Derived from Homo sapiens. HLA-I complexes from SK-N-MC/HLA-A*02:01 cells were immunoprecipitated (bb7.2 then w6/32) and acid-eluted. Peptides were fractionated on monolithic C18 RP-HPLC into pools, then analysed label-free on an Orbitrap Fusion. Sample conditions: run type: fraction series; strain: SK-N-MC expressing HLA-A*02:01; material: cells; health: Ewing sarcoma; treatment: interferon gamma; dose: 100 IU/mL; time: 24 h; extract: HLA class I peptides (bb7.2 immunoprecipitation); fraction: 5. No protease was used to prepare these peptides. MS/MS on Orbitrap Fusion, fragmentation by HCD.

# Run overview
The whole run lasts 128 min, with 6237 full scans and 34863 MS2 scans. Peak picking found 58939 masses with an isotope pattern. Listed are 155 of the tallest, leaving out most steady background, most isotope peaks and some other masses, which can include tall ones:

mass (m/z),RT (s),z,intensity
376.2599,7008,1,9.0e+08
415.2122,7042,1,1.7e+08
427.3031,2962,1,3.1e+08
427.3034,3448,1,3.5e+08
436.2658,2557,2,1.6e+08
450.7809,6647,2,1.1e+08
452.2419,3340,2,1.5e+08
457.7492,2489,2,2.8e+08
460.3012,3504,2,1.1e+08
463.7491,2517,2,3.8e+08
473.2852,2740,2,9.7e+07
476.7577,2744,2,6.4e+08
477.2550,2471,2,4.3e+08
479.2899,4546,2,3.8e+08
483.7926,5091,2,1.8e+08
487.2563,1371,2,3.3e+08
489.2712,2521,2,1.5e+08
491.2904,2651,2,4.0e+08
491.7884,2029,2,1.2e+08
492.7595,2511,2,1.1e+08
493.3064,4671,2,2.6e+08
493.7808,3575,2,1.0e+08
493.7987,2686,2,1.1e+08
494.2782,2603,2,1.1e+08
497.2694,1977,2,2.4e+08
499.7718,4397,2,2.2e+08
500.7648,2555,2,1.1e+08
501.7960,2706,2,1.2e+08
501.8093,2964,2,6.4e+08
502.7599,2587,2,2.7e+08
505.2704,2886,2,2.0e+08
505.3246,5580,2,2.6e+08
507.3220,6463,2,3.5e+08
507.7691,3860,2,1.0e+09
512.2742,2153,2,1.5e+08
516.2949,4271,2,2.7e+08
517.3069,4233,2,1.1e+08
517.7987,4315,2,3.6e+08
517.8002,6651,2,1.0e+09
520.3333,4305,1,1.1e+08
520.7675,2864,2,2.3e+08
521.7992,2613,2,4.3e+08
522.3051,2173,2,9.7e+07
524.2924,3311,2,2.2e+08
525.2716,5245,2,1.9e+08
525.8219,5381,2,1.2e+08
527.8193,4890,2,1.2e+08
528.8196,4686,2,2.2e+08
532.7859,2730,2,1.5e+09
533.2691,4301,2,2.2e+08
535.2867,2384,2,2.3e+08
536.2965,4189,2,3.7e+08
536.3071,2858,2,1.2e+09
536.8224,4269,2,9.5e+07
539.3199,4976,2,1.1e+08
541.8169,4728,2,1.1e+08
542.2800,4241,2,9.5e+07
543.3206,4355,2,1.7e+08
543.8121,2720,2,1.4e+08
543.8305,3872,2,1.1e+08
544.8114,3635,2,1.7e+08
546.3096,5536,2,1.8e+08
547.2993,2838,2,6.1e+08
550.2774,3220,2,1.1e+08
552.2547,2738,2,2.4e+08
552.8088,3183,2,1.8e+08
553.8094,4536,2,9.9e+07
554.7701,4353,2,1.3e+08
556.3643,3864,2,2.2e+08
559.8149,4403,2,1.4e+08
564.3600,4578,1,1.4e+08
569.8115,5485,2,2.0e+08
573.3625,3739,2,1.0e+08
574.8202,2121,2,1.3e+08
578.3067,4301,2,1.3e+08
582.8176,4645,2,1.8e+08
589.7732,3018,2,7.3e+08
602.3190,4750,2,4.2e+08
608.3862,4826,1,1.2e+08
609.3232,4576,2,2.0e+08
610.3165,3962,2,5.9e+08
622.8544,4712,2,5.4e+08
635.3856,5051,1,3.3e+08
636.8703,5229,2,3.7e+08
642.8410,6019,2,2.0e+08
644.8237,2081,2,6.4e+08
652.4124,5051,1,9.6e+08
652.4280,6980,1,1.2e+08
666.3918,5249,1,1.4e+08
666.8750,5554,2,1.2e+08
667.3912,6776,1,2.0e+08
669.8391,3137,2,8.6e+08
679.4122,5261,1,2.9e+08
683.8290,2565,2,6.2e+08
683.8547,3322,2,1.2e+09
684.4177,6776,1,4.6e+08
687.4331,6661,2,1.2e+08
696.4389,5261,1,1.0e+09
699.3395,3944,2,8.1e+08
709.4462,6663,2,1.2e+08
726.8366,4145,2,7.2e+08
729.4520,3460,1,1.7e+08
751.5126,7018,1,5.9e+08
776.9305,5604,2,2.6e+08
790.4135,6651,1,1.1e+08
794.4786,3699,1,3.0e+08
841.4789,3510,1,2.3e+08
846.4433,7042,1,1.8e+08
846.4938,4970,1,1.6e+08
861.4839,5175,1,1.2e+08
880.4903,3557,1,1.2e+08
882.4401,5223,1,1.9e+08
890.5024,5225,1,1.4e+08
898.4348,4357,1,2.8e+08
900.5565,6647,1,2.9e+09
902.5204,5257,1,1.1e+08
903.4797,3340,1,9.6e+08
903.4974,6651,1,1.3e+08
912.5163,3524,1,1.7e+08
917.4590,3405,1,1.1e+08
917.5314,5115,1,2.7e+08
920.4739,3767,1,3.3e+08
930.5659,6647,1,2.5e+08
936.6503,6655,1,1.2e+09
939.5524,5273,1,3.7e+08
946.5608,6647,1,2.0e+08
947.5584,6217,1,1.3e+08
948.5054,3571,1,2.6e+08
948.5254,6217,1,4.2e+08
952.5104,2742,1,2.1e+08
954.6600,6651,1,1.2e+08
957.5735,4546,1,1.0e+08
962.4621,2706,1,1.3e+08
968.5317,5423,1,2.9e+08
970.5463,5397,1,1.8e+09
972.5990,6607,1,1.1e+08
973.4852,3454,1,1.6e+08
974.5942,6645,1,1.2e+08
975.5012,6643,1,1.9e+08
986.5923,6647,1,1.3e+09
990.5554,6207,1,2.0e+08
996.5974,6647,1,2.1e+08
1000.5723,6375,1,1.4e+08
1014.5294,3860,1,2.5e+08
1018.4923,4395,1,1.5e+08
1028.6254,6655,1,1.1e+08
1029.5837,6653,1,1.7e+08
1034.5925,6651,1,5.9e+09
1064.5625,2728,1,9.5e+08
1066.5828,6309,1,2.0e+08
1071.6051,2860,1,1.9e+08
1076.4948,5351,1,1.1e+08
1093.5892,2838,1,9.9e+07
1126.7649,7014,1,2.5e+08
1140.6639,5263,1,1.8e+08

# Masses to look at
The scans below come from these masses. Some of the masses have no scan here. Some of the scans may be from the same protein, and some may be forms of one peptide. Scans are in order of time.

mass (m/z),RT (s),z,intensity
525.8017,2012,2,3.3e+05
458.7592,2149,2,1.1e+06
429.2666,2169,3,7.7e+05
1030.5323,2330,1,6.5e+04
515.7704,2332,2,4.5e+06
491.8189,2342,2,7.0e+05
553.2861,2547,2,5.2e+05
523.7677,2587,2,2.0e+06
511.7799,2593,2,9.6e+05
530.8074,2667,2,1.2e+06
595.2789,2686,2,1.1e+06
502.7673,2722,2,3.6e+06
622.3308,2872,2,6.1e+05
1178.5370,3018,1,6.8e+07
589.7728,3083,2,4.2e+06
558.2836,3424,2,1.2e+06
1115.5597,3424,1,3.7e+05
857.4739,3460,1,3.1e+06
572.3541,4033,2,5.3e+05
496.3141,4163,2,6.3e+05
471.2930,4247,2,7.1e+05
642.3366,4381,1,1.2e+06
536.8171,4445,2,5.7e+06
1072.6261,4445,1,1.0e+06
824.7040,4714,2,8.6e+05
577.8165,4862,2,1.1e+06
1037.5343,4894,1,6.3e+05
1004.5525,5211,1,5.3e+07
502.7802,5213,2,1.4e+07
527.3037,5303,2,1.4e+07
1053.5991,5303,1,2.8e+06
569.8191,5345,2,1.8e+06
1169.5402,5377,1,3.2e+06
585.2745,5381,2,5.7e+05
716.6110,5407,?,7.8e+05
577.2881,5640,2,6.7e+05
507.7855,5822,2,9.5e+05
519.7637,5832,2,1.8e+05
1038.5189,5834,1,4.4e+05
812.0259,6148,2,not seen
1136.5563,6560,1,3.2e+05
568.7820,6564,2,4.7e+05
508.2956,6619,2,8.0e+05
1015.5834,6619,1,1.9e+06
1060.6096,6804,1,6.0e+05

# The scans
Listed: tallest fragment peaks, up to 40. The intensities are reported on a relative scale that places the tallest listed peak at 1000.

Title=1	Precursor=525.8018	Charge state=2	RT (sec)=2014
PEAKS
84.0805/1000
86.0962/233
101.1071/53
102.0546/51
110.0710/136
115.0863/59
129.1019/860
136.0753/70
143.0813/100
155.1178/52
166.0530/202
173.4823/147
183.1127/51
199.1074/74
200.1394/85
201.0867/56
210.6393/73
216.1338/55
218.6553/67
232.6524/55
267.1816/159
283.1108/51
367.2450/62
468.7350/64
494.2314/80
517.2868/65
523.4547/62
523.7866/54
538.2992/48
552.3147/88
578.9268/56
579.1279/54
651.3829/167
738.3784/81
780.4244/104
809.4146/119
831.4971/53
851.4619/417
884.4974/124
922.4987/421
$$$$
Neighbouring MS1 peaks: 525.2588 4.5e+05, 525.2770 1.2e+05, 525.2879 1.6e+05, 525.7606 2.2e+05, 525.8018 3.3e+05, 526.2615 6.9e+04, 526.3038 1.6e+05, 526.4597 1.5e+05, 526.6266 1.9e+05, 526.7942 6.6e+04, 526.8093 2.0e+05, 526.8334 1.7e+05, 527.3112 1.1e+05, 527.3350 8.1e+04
Annotation:
84.0805	imm K-NH3
86.0962	imm L/I
101.1071	a1
102.0546	imm E
136.0753	imm Y
183.1127	b2-NH3
200.1394	b2
517.2868	p-NH3++
552.3147	y4
651.3829	y5
780.4244	y6
851.4619	y7
922.4987	y8
Assignment: KAAEVYTRL 99%

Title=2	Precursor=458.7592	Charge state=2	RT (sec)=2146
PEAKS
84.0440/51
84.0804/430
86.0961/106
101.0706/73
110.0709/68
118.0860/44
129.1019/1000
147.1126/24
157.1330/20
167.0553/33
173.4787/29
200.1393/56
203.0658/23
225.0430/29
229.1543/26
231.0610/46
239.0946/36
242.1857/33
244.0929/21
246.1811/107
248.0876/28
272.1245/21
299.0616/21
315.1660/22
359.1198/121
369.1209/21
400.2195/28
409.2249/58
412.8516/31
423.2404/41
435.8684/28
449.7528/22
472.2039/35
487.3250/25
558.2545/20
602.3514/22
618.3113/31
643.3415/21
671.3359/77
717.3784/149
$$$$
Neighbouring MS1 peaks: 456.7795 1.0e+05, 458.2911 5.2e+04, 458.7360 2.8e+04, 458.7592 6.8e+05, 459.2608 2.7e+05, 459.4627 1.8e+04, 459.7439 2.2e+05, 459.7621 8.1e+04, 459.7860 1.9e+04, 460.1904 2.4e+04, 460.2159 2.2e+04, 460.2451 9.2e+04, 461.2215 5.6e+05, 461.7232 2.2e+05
Annotation:
84.0440	imm Q-NH3
84.0804	imm K-NH3
86.0961	imm L/I
101.0706	imm Q
118.0860	y1
200.1393	b2
229.1543	y2-NH3
246.1811	y2
315.1660	b3
359.1198	int(DDQ)
400.2195	b7++
423.2404	y7++
449.7528	p-H2O++
472.2039	int(DDQL)
487.3250	y4
558.2545	b5
602.3514	y5
643.3415	a6
671.3359	b6
717.3784	y6
Assignment: AKDDQLKV 98%

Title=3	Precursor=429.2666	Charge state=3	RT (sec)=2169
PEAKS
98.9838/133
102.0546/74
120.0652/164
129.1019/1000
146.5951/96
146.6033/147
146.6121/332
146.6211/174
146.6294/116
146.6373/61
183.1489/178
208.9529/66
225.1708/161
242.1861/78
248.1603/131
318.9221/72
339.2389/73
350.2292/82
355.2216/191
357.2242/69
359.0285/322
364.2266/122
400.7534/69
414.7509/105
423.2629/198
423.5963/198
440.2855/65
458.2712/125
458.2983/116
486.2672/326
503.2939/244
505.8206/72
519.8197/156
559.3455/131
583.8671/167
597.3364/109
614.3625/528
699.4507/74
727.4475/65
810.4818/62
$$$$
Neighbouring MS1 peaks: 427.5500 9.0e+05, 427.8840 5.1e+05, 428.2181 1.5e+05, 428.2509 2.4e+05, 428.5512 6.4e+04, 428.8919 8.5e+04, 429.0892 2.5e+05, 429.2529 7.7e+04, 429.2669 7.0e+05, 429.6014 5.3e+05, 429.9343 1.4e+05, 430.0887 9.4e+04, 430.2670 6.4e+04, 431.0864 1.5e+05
Annotation:
102.0546	y1-H2O
120.0652	y1
242.1861	int(KI)
248.1603	y2
339.2389	int(PLK)
355.2216	b6-H2O++
357.2242	b3
364.2266	b6++
414.7509	b7++
423.2629	p-H2O+++
423.5963	p-H2O+++ iso1
440.2855	y4-H2O
458.2712	a4
458.2983	y4
486.2672	b4
519.8197	b9++
559.3455	y5
583.8671	b10++
597.3364	b5-NH3
614.3625	b5
699.4507	a6
727.4475	b6
810.4818	b7-H2O
Assignment: RLSEKITPLKT 99%

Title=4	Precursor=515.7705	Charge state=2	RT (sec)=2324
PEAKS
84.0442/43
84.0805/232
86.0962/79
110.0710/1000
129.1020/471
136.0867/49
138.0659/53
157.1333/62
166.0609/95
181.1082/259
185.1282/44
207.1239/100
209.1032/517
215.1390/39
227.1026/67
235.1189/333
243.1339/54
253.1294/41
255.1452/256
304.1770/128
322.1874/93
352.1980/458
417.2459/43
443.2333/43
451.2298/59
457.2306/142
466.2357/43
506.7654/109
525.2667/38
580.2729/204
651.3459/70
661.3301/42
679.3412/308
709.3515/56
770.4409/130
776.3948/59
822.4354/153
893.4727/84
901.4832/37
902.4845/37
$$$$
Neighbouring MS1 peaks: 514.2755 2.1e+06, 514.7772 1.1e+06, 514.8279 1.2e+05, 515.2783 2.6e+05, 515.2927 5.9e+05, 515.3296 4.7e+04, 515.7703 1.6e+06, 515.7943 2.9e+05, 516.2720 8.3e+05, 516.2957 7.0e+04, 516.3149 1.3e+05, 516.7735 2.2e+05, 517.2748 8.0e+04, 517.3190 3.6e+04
Annotation:
84.0442	imm E-H2O
86.0962	imm L/I
110.0710	imm H
157.1333	int(AI-CO)
181.1082	a2
185.1282	int(AI)
207.1239	int(PH-CO)
209.1032	b2
215.1390	int(IE-CO)
235.1189	int(PH)
243.1339	int(IE)
255.1452	y2
304.1770	b3-H2O
322.1874	b3
352.1980	y3
451.2298	b4
457.2306	b8++
506.7654	p-H2O++
580.2729	b5
651.3459	a6
661.3301	b6-H2O
679.3412	b6
709.3515	y6
776.3948	b7
822.4354	y7
893.4727	y8
Assignment: HAIEEVPHV 99%

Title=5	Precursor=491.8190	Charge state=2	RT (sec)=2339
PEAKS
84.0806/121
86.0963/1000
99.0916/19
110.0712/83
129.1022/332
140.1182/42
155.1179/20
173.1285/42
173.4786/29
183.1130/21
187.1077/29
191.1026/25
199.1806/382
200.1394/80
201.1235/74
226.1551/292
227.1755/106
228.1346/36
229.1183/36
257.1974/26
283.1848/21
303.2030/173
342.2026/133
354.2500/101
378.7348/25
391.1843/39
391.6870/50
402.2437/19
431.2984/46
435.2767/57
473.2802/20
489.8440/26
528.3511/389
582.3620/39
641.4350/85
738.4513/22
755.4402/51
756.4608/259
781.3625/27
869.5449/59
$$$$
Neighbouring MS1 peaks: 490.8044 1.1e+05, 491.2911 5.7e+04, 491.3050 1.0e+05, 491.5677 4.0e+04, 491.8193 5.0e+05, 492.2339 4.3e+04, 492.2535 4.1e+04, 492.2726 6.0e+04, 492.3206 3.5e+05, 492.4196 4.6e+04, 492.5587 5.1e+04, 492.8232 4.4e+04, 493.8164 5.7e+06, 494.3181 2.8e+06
Annotation:
84.0806	imm K-NH3
86.0963	imm L/I
199.1806	a2
201.1235	int(ID-CO)
226.1551	int(PK)
227.1755	b2
229.1183	int(ID)
257.1974	int(KK)
303.2030	y3
342.2026	b3
354.2500	int(PKK)
378.7348	y7++
431.2984	y4
435.2767	y8++
528.3511	y5
641.4350	y6
738.4513	y7-H2O
756.4608	y7
869.5449	y8
Assignment: IIDIPKKGV 99%

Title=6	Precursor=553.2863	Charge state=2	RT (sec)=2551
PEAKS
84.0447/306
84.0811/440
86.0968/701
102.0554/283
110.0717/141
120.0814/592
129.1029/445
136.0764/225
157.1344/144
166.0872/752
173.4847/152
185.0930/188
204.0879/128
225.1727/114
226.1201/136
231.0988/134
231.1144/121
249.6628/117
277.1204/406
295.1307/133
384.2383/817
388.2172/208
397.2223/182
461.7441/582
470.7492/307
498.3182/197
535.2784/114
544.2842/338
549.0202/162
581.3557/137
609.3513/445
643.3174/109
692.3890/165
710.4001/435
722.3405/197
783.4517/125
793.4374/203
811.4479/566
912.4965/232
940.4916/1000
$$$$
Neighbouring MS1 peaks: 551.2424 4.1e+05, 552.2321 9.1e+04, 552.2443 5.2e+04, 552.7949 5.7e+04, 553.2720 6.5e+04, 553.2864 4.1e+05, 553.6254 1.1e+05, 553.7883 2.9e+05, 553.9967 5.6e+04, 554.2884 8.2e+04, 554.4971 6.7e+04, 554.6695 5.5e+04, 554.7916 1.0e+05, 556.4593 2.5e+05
Annotation:
84.0447	imm E-H2O
86.0968	imm L/I
102.0554	imm E
120.0814	imm F
166.0872	y1
226.1201	int(PQ)
231.0988	int(TE)
277.1204	y2-H2O
295.1307	y2
384.2383	b3
397.2223	b7-H2O++
461.7441	b8-H2O++
470.7492	b8++
544.2842	p-H2O++
581.3557	a5
609.3513	b5
692.3890	b6-H2O
710.4001	b6
722.3405	y6
783.4517	a7
793.4374	b7-H2O
811.4479	b7
912.4965	a8
940.4916	b8
Assignment: RINPQTTEF 99%

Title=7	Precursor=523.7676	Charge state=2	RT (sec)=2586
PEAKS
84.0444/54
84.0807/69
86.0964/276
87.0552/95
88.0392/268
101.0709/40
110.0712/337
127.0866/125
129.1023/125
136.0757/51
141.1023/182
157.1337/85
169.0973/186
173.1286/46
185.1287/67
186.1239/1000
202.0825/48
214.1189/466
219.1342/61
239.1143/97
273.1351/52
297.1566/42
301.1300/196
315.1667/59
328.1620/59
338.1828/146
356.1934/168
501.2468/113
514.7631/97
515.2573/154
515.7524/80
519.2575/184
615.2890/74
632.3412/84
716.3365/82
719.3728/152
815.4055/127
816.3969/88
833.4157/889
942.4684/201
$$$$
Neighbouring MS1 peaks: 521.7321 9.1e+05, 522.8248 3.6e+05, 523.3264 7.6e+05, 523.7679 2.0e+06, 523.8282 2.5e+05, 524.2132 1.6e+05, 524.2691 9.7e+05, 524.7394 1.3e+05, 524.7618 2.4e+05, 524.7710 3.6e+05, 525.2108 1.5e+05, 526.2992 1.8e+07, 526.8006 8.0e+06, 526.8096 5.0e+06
Annotation:
86.0964	imm L/I
87.0552	a1
110.0712	imm H
136.0757	imm Y
186.1239	a2
202.0825	int(NS)
214.1189	b2
219.1342	y2
239.1143	int(HT)
273.1351	int(YH-CO)
297.1566	int(NSI-H2O)
301.1300	int(YH)
315.1667	int(NSI)
328.1620	b3
338.1828	y3-H2O
356.1934	y3
501.2468	y4-H2O
514.7631	p-H2O++
515.2573	p-NH3++
519.2575	y4
632.3412	y5
719.3728	y6
815.4055	y7-H2O
816.3969	y7-NH3
833.4157	y7
Assignment: NVNSIYHTV 99%

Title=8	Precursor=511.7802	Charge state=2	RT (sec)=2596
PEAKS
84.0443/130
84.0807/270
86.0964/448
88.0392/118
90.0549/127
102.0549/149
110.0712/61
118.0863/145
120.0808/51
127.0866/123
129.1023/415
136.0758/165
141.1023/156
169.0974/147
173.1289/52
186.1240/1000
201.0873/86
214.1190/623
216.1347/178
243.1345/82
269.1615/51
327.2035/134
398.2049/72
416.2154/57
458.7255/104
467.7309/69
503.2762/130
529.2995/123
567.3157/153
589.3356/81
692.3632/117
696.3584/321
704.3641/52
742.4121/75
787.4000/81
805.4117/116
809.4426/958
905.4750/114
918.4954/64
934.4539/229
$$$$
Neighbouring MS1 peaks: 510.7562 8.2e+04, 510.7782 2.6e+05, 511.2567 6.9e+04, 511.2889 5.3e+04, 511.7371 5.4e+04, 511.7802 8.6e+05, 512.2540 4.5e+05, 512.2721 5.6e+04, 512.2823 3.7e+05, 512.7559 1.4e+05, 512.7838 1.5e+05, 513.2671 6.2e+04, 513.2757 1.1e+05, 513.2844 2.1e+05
Annotation:
84.0443	imm E-H2O
84.0807	imm K-NH3
86.0964	imm L/I
102.0549	imm E
118.0863	y1
136.0758	imm Y
186.1240	a2
214.1190	b2
216.1347	int(SK)
243.1345	int(IE)
327.2035	b3
416.2154	int(ESKA)
567.3157	y5
696.3584	y6
742.4121	b7
809.4426	y7
905.4750	b8
Assignment: NVIESKAYV 99%

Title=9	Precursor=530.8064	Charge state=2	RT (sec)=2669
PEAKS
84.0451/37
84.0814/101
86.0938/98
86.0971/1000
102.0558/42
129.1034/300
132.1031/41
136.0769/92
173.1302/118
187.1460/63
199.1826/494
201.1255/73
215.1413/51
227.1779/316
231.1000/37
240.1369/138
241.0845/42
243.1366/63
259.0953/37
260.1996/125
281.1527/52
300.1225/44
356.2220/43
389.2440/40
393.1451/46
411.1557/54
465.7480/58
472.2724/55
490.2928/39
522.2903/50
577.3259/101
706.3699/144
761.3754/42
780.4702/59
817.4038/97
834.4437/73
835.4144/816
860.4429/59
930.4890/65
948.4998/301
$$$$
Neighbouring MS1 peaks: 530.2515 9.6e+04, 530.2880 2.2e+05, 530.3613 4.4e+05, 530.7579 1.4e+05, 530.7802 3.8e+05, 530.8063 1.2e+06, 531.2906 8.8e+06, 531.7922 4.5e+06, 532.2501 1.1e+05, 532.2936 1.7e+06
Annotation:
84.0451	imm E-H2O
84.0814	imm K-NH3
86.0971	imm L/I
102.0558	imm E
136.0769	imm Y
199.1826	a2
215.1413	int(LE-CO)
227.1779	b2
243.1366	int(LE)
281.1527	y2
356.2220	b3
472.2724	b8++
780.4702	b7
834.4437	y7
Assignment: ILEKQPAYV 95%
Probable second peptide in the scan: ILEESTEKL/2 at m/z 531.29, with y1 132.1031, y2 260.1996, y3 389.2440, y4 490.2928, y5 577.3259, y6 706.3699, y7 835.4144, b8 930.4890, y8 948.4998

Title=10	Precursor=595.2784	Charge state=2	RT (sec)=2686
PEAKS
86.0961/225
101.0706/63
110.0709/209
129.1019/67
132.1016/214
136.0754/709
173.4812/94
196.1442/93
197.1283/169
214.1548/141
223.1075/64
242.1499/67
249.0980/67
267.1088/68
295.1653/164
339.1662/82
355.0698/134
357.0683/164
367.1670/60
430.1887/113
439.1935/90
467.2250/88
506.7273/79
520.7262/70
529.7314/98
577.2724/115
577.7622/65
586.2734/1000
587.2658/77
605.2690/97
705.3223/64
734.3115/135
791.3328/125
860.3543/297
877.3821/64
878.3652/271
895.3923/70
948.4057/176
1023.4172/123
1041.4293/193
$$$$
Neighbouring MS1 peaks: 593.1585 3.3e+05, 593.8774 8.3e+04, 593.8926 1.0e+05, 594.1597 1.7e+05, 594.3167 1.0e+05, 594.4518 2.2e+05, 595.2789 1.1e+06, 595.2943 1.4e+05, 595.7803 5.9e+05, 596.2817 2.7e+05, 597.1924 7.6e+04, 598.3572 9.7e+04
Annotation:
86.0961	imm L/I
101.0706	a1
110.0709	imm H
132.1016	y1
136.0754	imm Y
214.1548	a2
242.1499	b2
249.0980	int(HE-H2O)
267.1088	int(HE)
295.1653	y2
339.1662	b3-H2O
367.1670	b6-H2O++
439.1935	b8-H2O++
467.2250	b4-H2O
520.7262	b9-H2O++
529.7314	b9++
586.2734	p-H2O++
605.2690	b5-NH3
705.3223	y6
734.3115	b6-NH3
791.3328	b7-NH3
877.3821	b8-H2O
878.3652	b8-NH3
895.3923	b8
948.4057	y8
1041.4293	b9-NH3
Assignment: QLDQHEGSYL 90%

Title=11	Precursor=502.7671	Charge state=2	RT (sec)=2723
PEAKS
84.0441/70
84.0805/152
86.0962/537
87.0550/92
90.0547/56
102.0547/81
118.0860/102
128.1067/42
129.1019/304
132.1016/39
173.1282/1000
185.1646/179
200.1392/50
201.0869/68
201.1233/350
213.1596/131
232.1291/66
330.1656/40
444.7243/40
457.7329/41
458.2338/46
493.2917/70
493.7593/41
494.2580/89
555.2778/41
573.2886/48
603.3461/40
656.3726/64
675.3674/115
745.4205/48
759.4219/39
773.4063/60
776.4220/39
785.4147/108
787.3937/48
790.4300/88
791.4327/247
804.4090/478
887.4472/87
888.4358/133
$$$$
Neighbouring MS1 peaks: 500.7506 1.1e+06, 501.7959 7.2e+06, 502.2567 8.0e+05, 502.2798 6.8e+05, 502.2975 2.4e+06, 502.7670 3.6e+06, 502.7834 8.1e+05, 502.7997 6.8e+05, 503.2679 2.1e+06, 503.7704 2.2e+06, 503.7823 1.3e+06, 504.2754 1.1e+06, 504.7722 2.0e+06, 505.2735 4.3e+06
Annotation:
84.0441	imm E-H2O
84.0805	imm K-NH3
86.0962	imm L/I
87.0550	imm N
102.0547	imm E
118.0860	y1
173.1282	a2
201.1233	b2
232.1291	y2
330.1656	b3
493.7593	p-H2O++
494.2580	p-NH3++
555.2778	b5-H2O
573.2886	b5
675.3674	y6
773.4063	b7
804.4090	y7
887.4472	b8
Assignment: SLEDKSLNV 99%

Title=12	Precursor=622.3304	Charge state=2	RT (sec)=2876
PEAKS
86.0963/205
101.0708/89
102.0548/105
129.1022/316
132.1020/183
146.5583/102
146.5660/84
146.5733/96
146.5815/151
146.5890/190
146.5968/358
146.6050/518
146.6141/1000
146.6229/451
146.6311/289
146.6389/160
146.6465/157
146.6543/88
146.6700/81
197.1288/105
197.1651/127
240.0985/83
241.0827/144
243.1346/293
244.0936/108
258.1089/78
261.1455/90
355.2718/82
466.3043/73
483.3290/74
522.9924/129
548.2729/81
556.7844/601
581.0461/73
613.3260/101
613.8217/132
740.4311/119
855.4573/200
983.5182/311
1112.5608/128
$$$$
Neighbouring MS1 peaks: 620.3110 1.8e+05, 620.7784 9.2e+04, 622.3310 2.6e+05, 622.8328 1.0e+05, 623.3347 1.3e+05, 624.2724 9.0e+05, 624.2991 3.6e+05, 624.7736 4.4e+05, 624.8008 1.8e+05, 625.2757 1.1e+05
Annotation:
86.0963	imm L/I
101.0708	imm Q
102.0548	imm E
132.1020	y1
243.1346	y2-H2O
261.1455	y2
355.2718	b3
466.3043	b4-NH3
483.3290	b4
548.2729	b9-NH3++
556.7844	b9++
613.3260	p-H2O++
613.8217	p-NH3++
740.4311	b6
855.4573	b7
983.5182	b8
1112.5608	b9
Assignment: KLLQEQDQEL 99%

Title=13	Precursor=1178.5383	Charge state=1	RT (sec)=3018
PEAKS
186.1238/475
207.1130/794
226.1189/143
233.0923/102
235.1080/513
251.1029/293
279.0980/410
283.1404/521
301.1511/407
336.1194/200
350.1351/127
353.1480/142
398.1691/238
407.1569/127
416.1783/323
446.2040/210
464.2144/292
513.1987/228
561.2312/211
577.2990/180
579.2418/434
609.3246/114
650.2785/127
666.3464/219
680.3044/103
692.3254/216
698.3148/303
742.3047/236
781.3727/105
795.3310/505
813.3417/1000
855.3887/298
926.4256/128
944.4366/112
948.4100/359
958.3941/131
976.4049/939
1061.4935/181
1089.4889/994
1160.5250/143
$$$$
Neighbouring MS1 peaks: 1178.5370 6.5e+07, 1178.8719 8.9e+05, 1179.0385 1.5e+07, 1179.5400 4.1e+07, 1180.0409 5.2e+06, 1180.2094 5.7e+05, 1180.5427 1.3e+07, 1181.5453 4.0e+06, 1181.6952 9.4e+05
Annotation:
186.1238	int(GK)
207.1130	a2
235.1080	b2
251.1029	int(YD-CO)
279.0980	int(YD)
301.1511	int(DGK)
336.1194	int(YDG)
350.1351	int(AYD)
398.1691	b3
407.1569	int(AYDG)
416.1783	int(DGKD)
464.2144	int(YDGK)
513.1987	b4
609.3246	y5
666.3464	y6
680.3044	b6-H2O
698.3148	b6
781.3727	y7
795.3310	b7-H2O
813.3417	b7
926.4256	y8-H2O
944.4366	y8
948.4100	a8
958.3941	b8-H2O
976.4049	b8
1061.4935	a9
1089.4889	b9
1160.5250	p-H2O
Assignment: YAYDGKDYIA 60% or YAYDGKDYLA 40%

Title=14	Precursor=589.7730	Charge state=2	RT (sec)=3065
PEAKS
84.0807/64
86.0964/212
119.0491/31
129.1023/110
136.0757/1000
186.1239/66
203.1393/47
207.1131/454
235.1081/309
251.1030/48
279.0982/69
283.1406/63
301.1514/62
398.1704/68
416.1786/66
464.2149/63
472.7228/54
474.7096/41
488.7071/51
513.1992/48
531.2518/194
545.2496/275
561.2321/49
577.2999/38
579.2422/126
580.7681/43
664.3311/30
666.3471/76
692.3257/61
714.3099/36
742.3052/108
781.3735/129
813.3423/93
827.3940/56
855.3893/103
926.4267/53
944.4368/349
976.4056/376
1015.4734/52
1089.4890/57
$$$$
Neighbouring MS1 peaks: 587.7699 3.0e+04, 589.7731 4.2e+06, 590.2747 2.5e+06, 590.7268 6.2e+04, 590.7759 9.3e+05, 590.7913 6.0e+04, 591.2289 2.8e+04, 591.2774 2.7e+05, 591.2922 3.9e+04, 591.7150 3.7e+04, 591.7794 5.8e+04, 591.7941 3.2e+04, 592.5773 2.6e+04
Annotation:
84.0807	imm K-NH3
86.0964	imm L/I
136.0757	imm Y
186.1239	int(GK)
203.1393	y2
207.1131	a2
235.1081	b2
251.1030	int(YD-CO)
279.0982	int(YD)
301.1514	int(DGK)
398.1704	b3
416.1786	int(DGKD)
464.2149	int(YDGK)
472.7228	y8++
488.7071	b8++
513.1992	b4
545.2496	b9++
580.7681	p-H2O++
666.3471	y6
781.3735	y7
813.3423	b7
926.4267	y8-H2O
944.4368	y8
976.4056	b8
1015.4734	y9
1089.4890	b9
Assignment: YAYDGKDYIA 60% or YAYDGKDYLA 40%

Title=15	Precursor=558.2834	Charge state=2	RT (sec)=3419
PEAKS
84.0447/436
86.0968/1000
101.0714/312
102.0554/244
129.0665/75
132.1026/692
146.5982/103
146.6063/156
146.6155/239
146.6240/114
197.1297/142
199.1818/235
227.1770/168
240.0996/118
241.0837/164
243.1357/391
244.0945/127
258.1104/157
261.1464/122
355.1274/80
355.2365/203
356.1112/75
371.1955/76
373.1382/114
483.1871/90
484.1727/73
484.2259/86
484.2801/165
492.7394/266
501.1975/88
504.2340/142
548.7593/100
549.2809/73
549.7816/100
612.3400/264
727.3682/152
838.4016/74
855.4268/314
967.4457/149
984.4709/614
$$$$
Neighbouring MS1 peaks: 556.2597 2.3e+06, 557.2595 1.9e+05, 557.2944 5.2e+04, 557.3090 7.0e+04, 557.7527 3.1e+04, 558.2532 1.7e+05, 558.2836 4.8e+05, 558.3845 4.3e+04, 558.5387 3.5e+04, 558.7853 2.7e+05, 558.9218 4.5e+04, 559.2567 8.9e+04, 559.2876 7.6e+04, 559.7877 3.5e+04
Compared with scan 12, this peptide measures about 128.09 Da lighter. Shared peaks include scan 12's y1 and y2. Moved by the same mass: that scan's b3 to 227.1770 (b2 here), b4 to 355.2365 (b3 here), b6 to 612.3400 (b5 here), b7 to 727.3682 (b6 here), b8 to 855.4268 (b7 here).
Annotation:
84.0447	imm E-H2O
86.0968	imm L/I
101.0714	imm Q
102.0554	imm E
132.1026	y1
199.1818	a2
227.1770	b2
240.0996	int(QE-H2O)
243.1357	y2-H2O
244.0945	int(QD)
258.1104	int(QE)
261.1464	y2
355.1274	int(EQD-H2O)
355.2365	b3
371.1955	y3-H2O
373.1382	int(EQD)
484.2801	b4
501.1975	int(QEQD)
504.2340	y4
549.2809	p-H2O++
612.3400	b5
727.3682	b6
838.4016	b7-NH3
855.4268	b7
967.4457	b8-NH3
984.4709	b8
Assignment: LLQEQDQEL 99%

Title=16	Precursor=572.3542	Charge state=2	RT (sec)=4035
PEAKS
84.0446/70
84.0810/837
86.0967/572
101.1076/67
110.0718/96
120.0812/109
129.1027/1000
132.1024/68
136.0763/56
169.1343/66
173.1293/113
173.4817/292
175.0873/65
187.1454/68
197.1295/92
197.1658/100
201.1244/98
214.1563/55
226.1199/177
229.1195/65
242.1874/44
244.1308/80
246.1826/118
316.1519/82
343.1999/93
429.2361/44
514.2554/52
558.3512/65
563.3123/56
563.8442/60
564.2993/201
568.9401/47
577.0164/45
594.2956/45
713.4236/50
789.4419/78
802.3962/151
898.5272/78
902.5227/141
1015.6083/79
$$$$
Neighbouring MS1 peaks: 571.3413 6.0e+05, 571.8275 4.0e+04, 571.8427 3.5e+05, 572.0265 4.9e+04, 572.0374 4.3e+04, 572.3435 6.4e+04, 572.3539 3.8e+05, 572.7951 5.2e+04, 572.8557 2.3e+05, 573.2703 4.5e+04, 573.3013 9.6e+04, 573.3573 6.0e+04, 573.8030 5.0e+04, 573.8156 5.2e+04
Annotation:
84.0810	imm K-NH3
86.0967	imm L/I
101.1076	a1
242.1874	b2
246.1826	y2
316.1519	int(SID)
343.1999	y3-H2O
429.2361	int(LSID)
563.8442	p-NH3++
789.4419	y7
898.5272	b8
902.5227	y8
1015.6083	y9
Assignment: KLLSIDLDKV 90%

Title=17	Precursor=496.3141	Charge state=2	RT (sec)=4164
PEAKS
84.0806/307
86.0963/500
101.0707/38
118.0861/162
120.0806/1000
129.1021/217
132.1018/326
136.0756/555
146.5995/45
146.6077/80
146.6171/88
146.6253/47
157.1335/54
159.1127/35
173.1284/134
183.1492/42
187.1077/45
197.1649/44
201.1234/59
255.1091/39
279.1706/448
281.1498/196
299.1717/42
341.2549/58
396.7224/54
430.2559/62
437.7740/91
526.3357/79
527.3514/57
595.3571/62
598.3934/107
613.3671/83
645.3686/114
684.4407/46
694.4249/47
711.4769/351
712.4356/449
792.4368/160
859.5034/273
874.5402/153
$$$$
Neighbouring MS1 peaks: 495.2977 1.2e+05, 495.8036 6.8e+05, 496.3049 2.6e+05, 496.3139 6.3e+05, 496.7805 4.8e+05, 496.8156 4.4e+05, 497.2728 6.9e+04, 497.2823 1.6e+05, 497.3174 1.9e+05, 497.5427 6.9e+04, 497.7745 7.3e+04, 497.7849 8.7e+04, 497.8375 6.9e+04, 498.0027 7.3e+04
Annotation:
84.0806	imm K-NH3
86.0963	imm L/I
118.0861	y1
136.0756	imm Y
157.1335	a2
281.1498	y2
437.7740	b8++
598.3934	b6
711.4769	b7
874.5402	b8
Assignment: ALKSVVLYV 85% or LEKKVLYV 5%
Probable second peptide in the scan: KVLGQSVFL/2 at m/z 495.80, with y1 132.1018, y2 279.1706, b3 341.2549, b5 526.3357, b6 613.3671, b7 712.4356, b8 859.5034

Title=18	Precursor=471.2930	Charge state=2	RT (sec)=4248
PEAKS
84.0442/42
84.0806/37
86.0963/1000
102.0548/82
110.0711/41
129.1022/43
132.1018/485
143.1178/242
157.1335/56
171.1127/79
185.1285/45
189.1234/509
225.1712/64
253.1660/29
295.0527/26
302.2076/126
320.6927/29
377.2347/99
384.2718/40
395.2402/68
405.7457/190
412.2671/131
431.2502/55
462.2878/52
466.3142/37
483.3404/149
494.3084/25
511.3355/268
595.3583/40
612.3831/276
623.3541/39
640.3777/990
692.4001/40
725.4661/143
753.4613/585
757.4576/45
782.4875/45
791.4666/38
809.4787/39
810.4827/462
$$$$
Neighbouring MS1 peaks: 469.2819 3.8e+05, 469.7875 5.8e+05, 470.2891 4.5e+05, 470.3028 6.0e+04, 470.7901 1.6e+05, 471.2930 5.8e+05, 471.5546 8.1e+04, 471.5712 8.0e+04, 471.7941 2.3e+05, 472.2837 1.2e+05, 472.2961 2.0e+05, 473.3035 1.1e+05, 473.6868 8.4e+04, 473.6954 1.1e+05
Annotation:
84.0442	imm E-H2O
86.0963	imm L/I
102.0548	imm E
132.1018	y1
157.1335	int(LA-CO)
171.1127	y2-H2O
185.1285	int(LA)
189.1234	y2
253.1660	b2-NH3
302.2076	y3
320.6927	b6++
377.2347	b7++
384.2718	a4
395.2402	b4-NH3
405.7457	b8++
412.2671	b4
431.2502	y4
462.2878	p-H2O++
483.3404	a5
494.3084	b5-NH3
511.3355	b5
612.3831	a6
623.3541	b6-NH3
640.3777	b6
725.4661	a7
753.4613	b7
782.4875	a8
810.4827	b8
Assignment: RLAAVELGL 98%

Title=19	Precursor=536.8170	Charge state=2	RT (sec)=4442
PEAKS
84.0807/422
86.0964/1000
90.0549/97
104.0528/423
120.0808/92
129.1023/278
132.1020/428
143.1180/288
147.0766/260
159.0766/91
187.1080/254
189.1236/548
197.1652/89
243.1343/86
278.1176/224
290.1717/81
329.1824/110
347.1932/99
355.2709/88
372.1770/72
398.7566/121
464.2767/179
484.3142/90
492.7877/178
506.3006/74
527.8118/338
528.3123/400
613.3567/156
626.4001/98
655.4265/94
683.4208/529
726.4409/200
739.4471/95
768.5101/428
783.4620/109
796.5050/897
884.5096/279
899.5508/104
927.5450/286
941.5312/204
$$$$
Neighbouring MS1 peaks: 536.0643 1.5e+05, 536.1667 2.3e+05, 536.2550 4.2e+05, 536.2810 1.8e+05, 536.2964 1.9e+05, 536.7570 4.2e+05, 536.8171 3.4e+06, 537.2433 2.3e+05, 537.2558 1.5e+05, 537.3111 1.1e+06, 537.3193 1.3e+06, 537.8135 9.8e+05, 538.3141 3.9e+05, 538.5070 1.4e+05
Annotation:
84.0807	imm K-NH3
86.0964	imm L/I
132.1020	y1
159.0766	int(GT)
189.1236	y2
243.1343	int(LE)
290.1717	y3
329.1824	y4-H2O
347.1932	y4
355.2709	b3
372.1770	int(LEE)
484.3142	b4
527.8118	p-H2O++
528.3123	p-H2O++ iso1
613.3567	b5
726.4409	b6
783.4620	b7
884.5096	b8
941.5312	b9
Assignment: KLLEELGTGL 99%
Probable second peptide in the scan: RVLSGLGLMGA/2 at m/z 537.31, with y1 90.0549, y2 147.0766, y3 278.1176, b6 626.4001, b7 683.4208, b8 796.5050, b9 927.5450

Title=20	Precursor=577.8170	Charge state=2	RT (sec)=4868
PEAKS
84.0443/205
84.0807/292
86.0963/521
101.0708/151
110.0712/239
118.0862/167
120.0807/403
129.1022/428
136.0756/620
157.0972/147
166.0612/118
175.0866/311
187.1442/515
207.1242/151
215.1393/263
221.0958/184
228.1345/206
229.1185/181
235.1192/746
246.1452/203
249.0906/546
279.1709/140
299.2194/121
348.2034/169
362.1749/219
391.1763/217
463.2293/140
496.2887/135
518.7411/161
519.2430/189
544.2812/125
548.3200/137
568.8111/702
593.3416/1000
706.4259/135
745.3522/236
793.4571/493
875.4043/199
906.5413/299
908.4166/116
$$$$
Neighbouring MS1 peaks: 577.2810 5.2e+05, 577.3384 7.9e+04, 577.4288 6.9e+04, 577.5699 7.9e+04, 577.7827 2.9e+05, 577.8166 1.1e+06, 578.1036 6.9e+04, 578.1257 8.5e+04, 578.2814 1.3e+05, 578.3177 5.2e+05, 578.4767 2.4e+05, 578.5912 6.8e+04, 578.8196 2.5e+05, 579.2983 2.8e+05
Annotation:
86.0963	imm L/I
110.0712	imm H
187.1442	int(TL-CO)
207.1242	int(PH-CO)
215.1393	int(TL)
221.0958	a2
228.1345	y2-H2O
229.1185	y2-NH3
235.1192	int(PH)
246.1452	y2
249.0906	b2
348.2034	int(IPH)
362.1749	b3
496.2887	y4
544.2812	b5-H2O
568.8111	p-H2O++
593.3416	y5
706.4259	y6
793.4571	y7
906.5413	y8
Assignment: M[Oxidation]TLSIPHINL 99%

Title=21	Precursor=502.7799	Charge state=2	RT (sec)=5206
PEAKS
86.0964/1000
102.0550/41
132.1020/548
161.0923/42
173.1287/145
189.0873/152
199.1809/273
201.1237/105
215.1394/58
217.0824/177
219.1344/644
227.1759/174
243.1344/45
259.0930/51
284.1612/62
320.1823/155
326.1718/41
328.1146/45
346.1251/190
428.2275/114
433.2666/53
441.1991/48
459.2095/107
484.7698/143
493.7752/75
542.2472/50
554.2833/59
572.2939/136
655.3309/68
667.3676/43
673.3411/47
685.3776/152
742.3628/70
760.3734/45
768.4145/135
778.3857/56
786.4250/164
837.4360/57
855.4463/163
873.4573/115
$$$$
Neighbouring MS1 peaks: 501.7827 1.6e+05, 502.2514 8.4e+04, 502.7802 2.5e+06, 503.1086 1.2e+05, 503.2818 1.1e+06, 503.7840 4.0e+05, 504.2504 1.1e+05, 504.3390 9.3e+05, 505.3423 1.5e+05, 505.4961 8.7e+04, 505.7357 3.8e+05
Annotation:
86.0964	imm L/I
102.0550	imm E
132.1020	y1
161.0923	int(TS-CO)
189.0873	int(TS)
199.1809	a2
201.1237	y2-H2O
215.1394	int(LT)
217.0824	int(SE)
219.1344	y2
227.1759	b2
243.1344	int(EL)
259.0930	int(EE)
320.1823	y3
328.1146	int(SEE-H2O)
346.1251	int(SEE)
433.2666	y4
459.2095	int(LSEE)
493.7752	p-H2O++
554.2833	b5-H2O
572.2939	b5
667.3676	b6-H2O
673.3411	y6-H2O
685.3776	b6
760.3734	y7-H2O
768.4145	b7-H2O
778.3857	y7
786.4250	b7
855.4463	b8-H2O
873.4573	b8
Assignment: LLSEELTSL 99%

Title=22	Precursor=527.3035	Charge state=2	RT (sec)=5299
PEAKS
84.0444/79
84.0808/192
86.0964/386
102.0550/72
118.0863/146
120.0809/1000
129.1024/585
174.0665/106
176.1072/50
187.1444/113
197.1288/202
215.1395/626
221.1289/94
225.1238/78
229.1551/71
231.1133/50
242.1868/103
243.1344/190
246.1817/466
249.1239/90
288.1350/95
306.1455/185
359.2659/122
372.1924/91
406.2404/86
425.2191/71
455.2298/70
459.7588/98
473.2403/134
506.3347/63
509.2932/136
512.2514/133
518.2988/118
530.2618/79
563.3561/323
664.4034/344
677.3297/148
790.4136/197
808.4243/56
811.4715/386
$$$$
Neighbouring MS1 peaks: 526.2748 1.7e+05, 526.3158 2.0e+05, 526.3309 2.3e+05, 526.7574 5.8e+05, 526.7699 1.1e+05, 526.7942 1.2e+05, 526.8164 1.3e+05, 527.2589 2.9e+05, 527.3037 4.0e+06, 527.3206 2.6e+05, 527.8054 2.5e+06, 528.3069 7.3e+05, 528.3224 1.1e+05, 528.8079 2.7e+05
Annotation:
84.0444	imm E-H2O
84.0808	imm K-NH3
86.0964	imm L/I
102.0550	a1
118.0863	y1
120.0809	imm F
215.1395	a2
221.1289	int(FT-CO)
225.1238	b2-H2O
229.1551	y2-NH3
231.1133	int(FT-H2O)
242.1868	int(IK)
243.1344	b2
246.1817	y2
249.1239	int(FT)
288.1350	int(FTG-H2O)
306.1455	int(FTG)
359.2659	y3
372.1924	b3-H2O
406.2404	y7++
459.7588	b8-H2O++
473.2403	b4-H2O
506.3347	y4
518.2988	p-H2O++
530.2618	b5-H2O
563.3561	y5
664.4034	y6
677.3297	b6-H2O
790.4136	b7-H2O
808.4243	b7
811.4715	y7
Assignment: ELFTGFIKV 99%

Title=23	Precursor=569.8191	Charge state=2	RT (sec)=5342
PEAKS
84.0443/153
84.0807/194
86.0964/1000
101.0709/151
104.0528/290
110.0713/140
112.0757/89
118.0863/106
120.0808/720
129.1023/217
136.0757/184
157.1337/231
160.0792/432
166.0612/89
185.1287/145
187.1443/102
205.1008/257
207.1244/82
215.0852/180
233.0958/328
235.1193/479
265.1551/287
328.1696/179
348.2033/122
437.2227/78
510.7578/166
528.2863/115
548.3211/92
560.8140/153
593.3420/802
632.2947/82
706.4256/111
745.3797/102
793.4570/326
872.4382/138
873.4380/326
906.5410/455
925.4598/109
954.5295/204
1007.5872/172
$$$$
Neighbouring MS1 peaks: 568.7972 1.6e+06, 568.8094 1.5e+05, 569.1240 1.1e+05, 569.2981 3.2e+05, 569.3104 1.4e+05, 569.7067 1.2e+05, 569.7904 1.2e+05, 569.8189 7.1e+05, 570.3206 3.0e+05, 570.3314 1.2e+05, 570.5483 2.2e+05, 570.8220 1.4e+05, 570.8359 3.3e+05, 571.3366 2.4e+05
Compared with scan 20, this peptide measures about 16.00 Da lighter. The peaks in common include scan 20's y5, y6, y7 and y8. Shifted by that mass: that scan's b2 to 233.0958.
Annotation:
86.0964	imm L/I
104.0528	imm M
110.0713	imm H
205.1008	a2
207.1244	int(PH-CO)
215.0852	b2-H2O
233.0958	b2
235.1193	int(PH)
328.1696	b3-H2O
348.2033	int(IPH)
528.2863	b5-H2O
560.8140	p-H2O++
593.3420	y5
706.4256	y6
793.4570	y7
906.5410	y8
1007.5872	y9
Assignment: MTLSIPHINL 99%

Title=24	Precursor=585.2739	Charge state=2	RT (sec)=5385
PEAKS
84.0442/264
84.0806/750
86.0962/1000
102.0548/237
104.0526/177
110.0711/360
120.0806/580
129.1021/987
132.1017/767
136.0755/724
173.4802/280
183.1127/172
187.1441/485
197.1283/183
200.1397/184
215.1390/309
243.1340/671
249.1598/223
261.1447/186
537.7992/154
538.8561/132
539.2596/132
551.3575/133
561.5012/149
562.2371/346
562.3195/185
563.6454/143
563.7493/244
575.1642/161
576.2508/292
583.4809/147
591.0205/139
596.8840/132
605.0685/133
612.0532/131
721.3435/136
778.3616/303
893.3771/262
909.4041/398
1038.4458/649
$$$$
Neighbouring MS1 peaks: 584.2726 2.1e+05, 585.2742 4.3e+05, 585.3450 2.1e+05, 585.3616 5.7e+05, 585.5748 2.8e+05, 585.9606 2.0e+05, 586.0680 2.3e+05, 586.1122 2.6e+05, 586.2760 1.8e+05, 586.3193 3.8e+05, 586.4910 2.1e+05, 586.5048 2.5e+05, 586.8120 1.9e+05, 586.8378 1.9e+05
Annotation:
84.0442	imm E-H2O
86.0962	imm L/I
102.0548	imm E
104.0526	imm M
132.1017	y1
136.0755	imm Y
187.1441	a2
197.1283	b2-H2O
215.1390	b2
243.1340	y2-H2O
261.1447	y2
721.3435	b6
778.3616	b7
909.4041	b8
1038.4458	b9
Assignment: TLVEDYGMEL 99%

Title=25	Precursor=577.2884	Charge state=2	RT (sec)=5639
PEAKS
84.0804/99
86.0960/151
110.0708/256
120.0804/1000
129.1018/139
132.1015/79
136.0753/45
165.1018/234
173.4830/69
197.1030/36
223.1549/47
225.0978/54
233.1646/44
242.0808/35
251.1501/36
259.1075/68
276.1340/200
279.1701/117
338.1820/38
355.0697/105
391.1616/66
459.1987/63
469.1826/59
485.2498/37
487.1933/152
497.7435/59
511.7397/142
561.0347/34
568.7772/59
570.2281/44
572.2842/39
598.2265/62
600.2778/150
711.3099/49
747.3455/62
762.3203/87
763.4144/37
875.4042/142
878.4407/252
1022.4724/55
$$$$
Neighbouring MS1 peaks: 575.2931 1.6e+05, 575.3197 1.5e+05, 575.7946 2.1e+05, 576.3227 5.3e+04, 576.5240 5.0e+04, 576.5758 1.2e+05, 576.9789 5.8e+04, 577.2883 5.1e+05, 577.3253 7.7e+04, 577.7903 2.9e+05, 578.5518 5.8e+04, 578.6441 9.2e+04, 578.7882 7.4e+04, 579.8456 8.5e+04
Annotation:
86.0960	imm L/I
110.0708	imm H
120.0804	imm F
132.1015	y1
197.1030	int(SH-CO)
223.1549	int(HI-CO)
225.0978	int(SH)
251.1501	int(HI)
259.1075	b2-NH3
276.1340	b2
279.1701	y2
338.1820	int(SHI)
391.1616	b3
485.2498	int(FSHI)
487.1933	int(DFSH)
511.7397	b8++
568.7772	p-NH3++
762.3203	b6
763.4144	y6
875.4042	b7
878.4407	y7
1022.4724	b8
Assignment: FQDFSHIFL 99%

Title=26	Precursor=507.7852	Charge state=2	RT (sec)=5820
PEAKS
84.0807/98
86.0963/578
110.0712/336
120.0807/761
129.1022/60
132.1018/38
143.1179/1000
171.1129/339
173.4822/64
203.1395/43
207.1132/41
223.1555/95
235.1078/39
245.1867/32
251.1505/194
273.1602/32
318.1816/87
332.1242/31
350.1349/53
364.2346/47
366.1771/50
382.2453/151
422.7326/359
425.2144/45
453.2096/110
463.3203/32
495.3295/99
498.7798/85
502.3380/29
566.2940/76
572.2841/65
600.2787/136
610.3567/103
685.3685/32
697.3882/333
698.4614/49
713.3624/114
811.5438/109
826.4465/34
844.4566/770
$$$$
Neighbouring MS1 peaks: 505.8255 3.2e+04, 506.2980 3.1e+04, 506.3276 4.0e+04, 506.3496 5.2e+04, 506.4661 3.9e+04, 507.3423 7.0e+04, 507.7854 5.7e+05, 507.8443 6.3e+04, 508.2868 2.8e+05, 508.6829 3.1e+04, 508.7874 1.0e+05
Annotation:
86.0963	imm L/I
110.0712	imm H
120.0807	imm F
132.1018	y1
143.1179	a2
171.1129	b2
207.1132	int(FS-CO)
223.1555	int(IH-CO)
235.1078	int(FS)
245.1867	y2
251.1505	int(IH)
318.1816	b3
332.1242	int(FSD-H2O)
350.1349	int(FSD)
364.2346	y3-H2O
366.1771	int(DIH)
382.2453	y3
422.7326	y7++
453.2096	int(SDIH)
495.3295	y4
498.7798	p-H2O++
610.3567	y5
697.3882	y6
826.4465	y7-H2O
844.4566	y7
Assignment: GIFSDIHLL 99%

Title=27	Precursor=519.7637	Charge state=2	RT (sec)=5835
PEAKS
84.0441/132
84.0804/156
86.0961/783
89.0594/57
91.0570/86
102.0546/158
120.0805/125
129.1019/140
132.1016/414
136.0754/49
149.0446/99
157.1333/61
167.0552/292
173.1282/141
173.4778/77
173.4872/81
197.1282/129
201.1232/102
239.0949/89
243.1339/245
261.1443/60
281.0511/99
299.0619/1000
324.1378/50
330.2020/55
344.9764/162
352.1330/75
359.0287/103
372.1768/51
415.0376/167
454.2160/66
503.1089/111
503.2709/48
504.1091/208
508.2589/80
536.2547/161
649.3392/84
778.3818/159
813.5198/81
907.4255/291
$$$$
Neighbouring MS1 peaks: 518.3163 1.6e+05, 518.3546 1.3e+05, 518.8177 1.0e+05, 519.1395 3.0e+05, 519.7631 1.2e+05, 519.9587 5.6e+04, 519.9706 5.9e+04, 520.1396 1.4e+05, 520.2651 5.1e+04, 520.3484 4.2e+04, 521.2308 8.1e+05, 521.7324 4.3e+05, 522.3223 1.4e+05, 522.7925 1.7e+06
Annotation:
84.0441	imm E-H2O
86.0961	imm L/I
102.0546	imm E
120.0805	imm F
132.1016	y1
157.1333	a2
243.1339	y2-H2O
261.1443	y2
352.1330	int(M[Oxidation]GF)
372.1768	y3-H2O
503.2709	y4
508.2589	a5
536.2547	b5
649.3392	b6
778.3818	b7
907.4255	b8
Assignment: AIM[Oxidation]GFLEEI 85% or PYKM[Oxidation]LEEL 10%

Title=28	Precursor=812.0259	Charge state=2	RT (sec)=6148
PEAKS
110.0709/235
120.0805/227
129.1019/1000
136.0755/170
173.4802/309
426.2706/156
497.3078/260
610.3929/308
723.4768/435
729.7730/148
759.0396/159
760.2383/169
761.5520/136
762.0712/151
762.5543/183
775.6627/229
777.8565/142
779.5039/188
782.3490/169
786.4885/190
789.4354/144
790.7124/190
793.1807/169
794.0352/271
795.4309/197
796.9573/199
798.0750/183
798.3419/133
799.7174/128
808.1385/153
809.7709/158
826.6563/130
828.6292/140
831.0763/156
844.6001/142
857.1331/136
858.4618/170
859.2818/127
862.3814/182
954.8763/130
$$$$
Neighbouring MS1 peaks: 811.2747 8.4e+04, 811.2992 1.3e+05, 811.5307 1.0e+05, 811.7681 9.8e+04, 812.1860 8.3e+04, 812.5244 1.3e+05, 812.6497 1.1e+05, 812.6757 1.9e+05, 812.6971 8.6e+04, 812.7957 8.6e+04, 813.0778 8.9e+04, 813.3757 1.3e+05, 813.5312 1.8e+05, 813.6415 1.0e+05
Annotation: no ion series assigned
Assignment: none found

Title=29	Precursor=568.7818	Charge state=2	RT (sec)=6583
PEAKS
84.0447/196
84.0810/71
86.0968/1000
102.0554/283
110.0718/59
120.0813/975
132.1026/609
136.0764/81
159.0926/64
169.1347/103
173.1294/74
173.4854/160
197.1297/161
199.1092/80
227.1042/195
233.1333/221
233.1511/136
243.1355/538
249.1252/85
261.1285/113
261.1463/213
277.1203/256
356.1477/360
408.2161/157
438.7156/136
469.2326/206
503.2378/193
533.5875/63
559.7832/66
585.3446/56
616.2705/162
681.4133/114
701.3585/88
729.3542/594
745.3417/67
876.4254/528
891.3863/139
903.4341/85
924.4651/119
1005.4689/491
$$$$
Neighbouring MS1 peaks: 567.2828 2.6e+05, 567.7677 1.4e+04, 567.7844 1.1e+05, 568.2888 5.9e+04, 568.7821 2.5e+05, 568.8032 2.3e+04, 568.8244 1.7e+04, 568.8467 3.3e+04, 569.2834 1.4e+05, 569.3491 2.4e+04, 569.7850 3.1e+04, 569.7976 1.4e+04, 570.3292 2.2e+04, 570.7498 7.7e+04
Annotation:
84.0447	imm E-H2O
86.0968	imm L/I
102.0554	imm E
120.0813	imm F
132.1026	y1
197.1297	b2-CH4SO
199.1092	int(PE-CO)
227.1042	int(PE)
233.1333	a2
243.1355	y2-H2O
249.1252	int(FE-CO)
261.1285	b2
261.1463	y2
277.1203	int(FE)
356.1477	int(PEE)
408.2161	y3
469.2326	int(LPEE)
559.7832	p-H2O++
616.2705	b5
701.3585	a6
729.3542	b6
745.3417	int(PEELFE)
876.4254	b7
1005.4689	b8
Assignment: M[Oxidation]LPEELFEL 98%

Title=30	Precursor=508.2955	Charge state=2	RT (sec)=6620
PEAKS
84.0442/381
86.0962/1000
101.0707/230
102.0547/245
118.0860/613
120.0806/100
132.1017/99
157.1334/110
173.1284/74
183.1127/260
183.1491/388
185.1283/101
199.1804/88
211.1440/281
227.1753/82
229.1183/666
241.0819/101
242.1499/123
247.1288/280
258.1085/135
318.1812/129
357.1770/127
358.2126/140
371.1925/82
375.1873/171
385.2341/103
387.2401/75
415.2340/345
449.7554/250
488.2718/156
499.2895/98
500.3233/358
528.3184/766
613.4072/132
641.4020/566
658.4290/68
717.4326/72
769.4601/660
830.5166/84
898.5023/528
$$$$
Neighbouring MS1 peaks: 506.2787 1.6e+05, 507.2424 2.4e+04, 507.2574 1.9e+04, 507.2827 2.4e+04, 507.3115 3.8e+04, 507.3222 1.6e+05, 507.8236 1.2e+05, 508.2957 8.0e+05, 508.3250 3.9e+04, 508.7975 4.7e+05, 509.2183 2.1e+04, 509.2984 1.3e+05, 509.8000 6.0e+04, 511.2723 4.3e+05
Annotation:
84.0442	imm E-H2O
86.0962	imm L/I
101.0707	imm Q
102.0547	imm E
118.0860	y1
120.0806	imm F
183.1491	a2
199.1804	int(LL-CO)
211.1440	b2
227.1753	int(LL)
229.1183	y2-H2O
242.1499	int(LQ)
247.1288	y2
258.1085	int(QE)
318.1812	int(LFG)
357.1770	y3-H2O
358.2126	b3
371.1925	int(LQE)
375.1873	y3
387.2401	a4
415.2340	b4
488.2718	y4
499.2895	p-H2O++
500.3233	a5
528.3184	b5
613.4072	a6
641.4020	b6
769.4601	b7
898.5023	b8
Assignment: PLFGLLQEV 99%

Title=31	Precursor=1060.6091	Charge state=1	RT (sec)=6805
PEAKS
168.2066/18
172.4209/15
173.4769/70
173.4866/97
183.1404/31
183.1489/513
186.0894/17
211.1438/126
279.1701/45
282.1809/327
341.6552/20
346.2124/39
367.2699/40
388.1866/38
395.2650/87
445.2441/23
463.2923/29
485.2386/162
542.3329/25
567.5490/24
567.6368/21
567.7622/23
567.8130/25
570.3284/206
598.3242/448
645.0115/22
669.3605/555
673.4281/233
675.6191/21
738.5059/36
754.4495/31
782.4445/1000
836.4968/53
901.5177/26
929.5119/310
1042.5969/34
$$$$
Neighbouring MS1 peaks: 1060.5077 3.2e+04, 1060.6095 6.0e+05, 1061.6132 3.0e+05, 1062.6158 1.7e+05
Annotation:
183.1489	int(PI-CO)
211.1438	int(PI)
279.1701	y2
282.1809	int(PIA)
388.1866	b3
395.2650	int(PIAI)
445.2441	int(YPIA)
463.2923	y4
485.2386	b4
542.3329	int(PIAIF)
570.3284	a5
598.3242	b5
669.3605	b6
673.4281	y6
754.4495	a7
782.4445	b7
836.4968	y7
901.5177	a8
929.5119	b8
1042.5969	p-H2O
Assignment: [Gln->pyro-Glu]-QLYPIAIFI 99%

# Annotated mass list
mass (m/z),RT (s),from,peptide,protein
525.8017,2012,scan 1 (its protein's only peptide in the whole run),KAAEVYTRL,HDGFL2 (rests on one peptide)
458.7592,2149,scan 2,AKDDQLKV,CAD (or a close relative)
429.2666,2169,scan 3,RLSEKITPLKT,TIPARP
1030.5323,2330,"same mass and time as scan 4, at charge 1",HAIEEVPHV,TFAP2A
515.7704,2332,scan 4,HAIEEVPHV,TFAP2A
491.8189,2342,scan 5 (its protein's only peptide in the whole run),IIDIPKKGV,RNF146 (rests on one peptide)
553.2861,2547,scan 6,RINPQTTEF,DBR1
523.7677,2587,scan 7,NVNSIYHTV,TIPARP
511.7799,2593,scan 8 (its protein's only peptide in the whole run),NVIESKAYV,DCTN6 (rests on one peptide)
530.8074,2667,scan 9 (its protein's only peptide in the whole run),ILEKQPAYV,VPS50 (rests on one peptide)
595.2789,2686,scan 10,QLDQHEGSYL,PSMD12
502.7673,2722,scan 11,SLEDKSLNV,HEATR6
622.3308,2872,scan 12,KLLQEQDQEL,PRC1
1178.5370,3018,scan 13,YAYDGKDYIA (I or L uncertain),HLA-B (or a close relative)
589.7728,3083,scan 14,YAYDGKDYIA (I or L uncertain),HLA-B (or a close relative)
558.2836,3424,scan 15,LLQEQDQEL,PRC1
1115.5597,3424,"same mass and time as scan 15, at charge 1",LLQEQDQEL,PRC1
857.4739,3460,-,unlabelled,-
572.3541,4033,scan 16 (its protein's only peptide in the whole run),KLLSIDLDKV,MBTPS1 (rests on one peptide)
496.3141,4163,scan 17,ALKSVVLYV,PSMD12
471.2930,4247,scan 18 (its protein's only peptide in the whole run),RLAAVELGL,ASNSD1 (rests on one peptide)
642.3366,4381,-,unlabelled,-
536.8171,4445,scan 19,KLLEELGTGL,HEATR6
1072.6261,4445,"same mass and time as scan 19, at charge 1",KLLEELGTGL,HEATR6
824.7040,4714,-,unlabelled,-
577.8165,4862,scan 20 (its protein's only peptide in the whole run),M[Oxidation]TLSIPHINL,PBK (rests on one peptide)
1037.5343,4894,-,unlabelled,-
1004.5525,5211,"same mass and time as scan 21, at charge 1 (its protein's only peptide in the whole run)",LLSEELTSL,GGCX (rests on one peptide)
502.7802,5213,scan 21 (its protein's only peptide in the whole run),LLSEELTSL,GGCX (rests on one peptide)
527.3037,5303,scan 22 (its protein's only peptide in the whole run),ELFTGFIKV,SYVN1 (rests on one peptide)
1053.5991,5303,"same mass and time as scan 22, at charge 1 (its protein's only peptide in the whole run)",ELFTGFIKV,SYVN1 (rests on one peptide)
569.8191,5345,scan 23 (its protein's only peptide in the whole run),MTLSIPHINL,PBK (rests on one peptide)
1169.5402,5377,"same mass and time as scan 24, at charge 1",TLVEDYGMEL,PSMD12
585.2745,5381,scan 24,TLVEDYGMEL,PSMD12
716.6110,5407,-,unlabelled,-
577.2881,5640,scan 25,FQDFSHIFL,KMT2C
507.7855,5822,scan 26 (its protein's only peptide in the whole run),GIFSDIHLL,RIMOC1 (rests on one peptide)
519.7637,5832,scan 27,AIM[Oxidation]GFLEEI,HEATR6
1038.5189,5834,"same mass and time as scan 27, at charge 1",AIM[Oxidation]GFLEEI,HEATR6
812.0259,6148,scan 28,unlabelled,-
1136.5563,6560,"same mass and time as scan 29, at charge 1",M[Oxidation]LPEELFEL,LGALS3BP
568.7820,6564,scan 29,M[Oxidation]LPEELFEL,LGALS3BP
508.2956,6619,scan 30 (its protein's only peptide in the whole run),PLFGLLQEV,NEPRO (rests on one peptide)
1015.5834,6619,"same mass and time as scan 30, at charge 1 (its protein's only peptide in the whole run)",PLFGLLQEV,NEPRO (rests on one peptide)
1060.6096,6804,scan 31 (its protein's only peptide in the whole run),[Gln->pyro-Glu]-QLYPIAIFI,DLG2 (or a close relative) (rests on one peptide)

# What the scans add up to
- Scans 3 and 7: 2 peptides of Protein mono-ADP-ribosyltransferase TIPARP (TIPARP, Q7Z3E1). These scans cover residues 28-38 and 338-346 of its 657 residues.
- Scans 10, 17 and 24: 3 peptides of 26S proteasome non-ATPase regulatory subunit 12 (PSMD12, O00232). These scans cover residues 232-241, 266-274 and 319-328 of its 456 residues.
- Scans 11, 19 and 27: 3 peptides of HEAT repeat-containing protein 6 (HEATR6, Q6AI08). These scans cover residues 734-743, 864-872 and 1153-1161 of its 1181 residues.
- Scans 12 and 15: 2 peptides of Protein regulator of cytokinesis 1 (PRC1, O43663). These scans cover residues 122-131 of its 620 residues.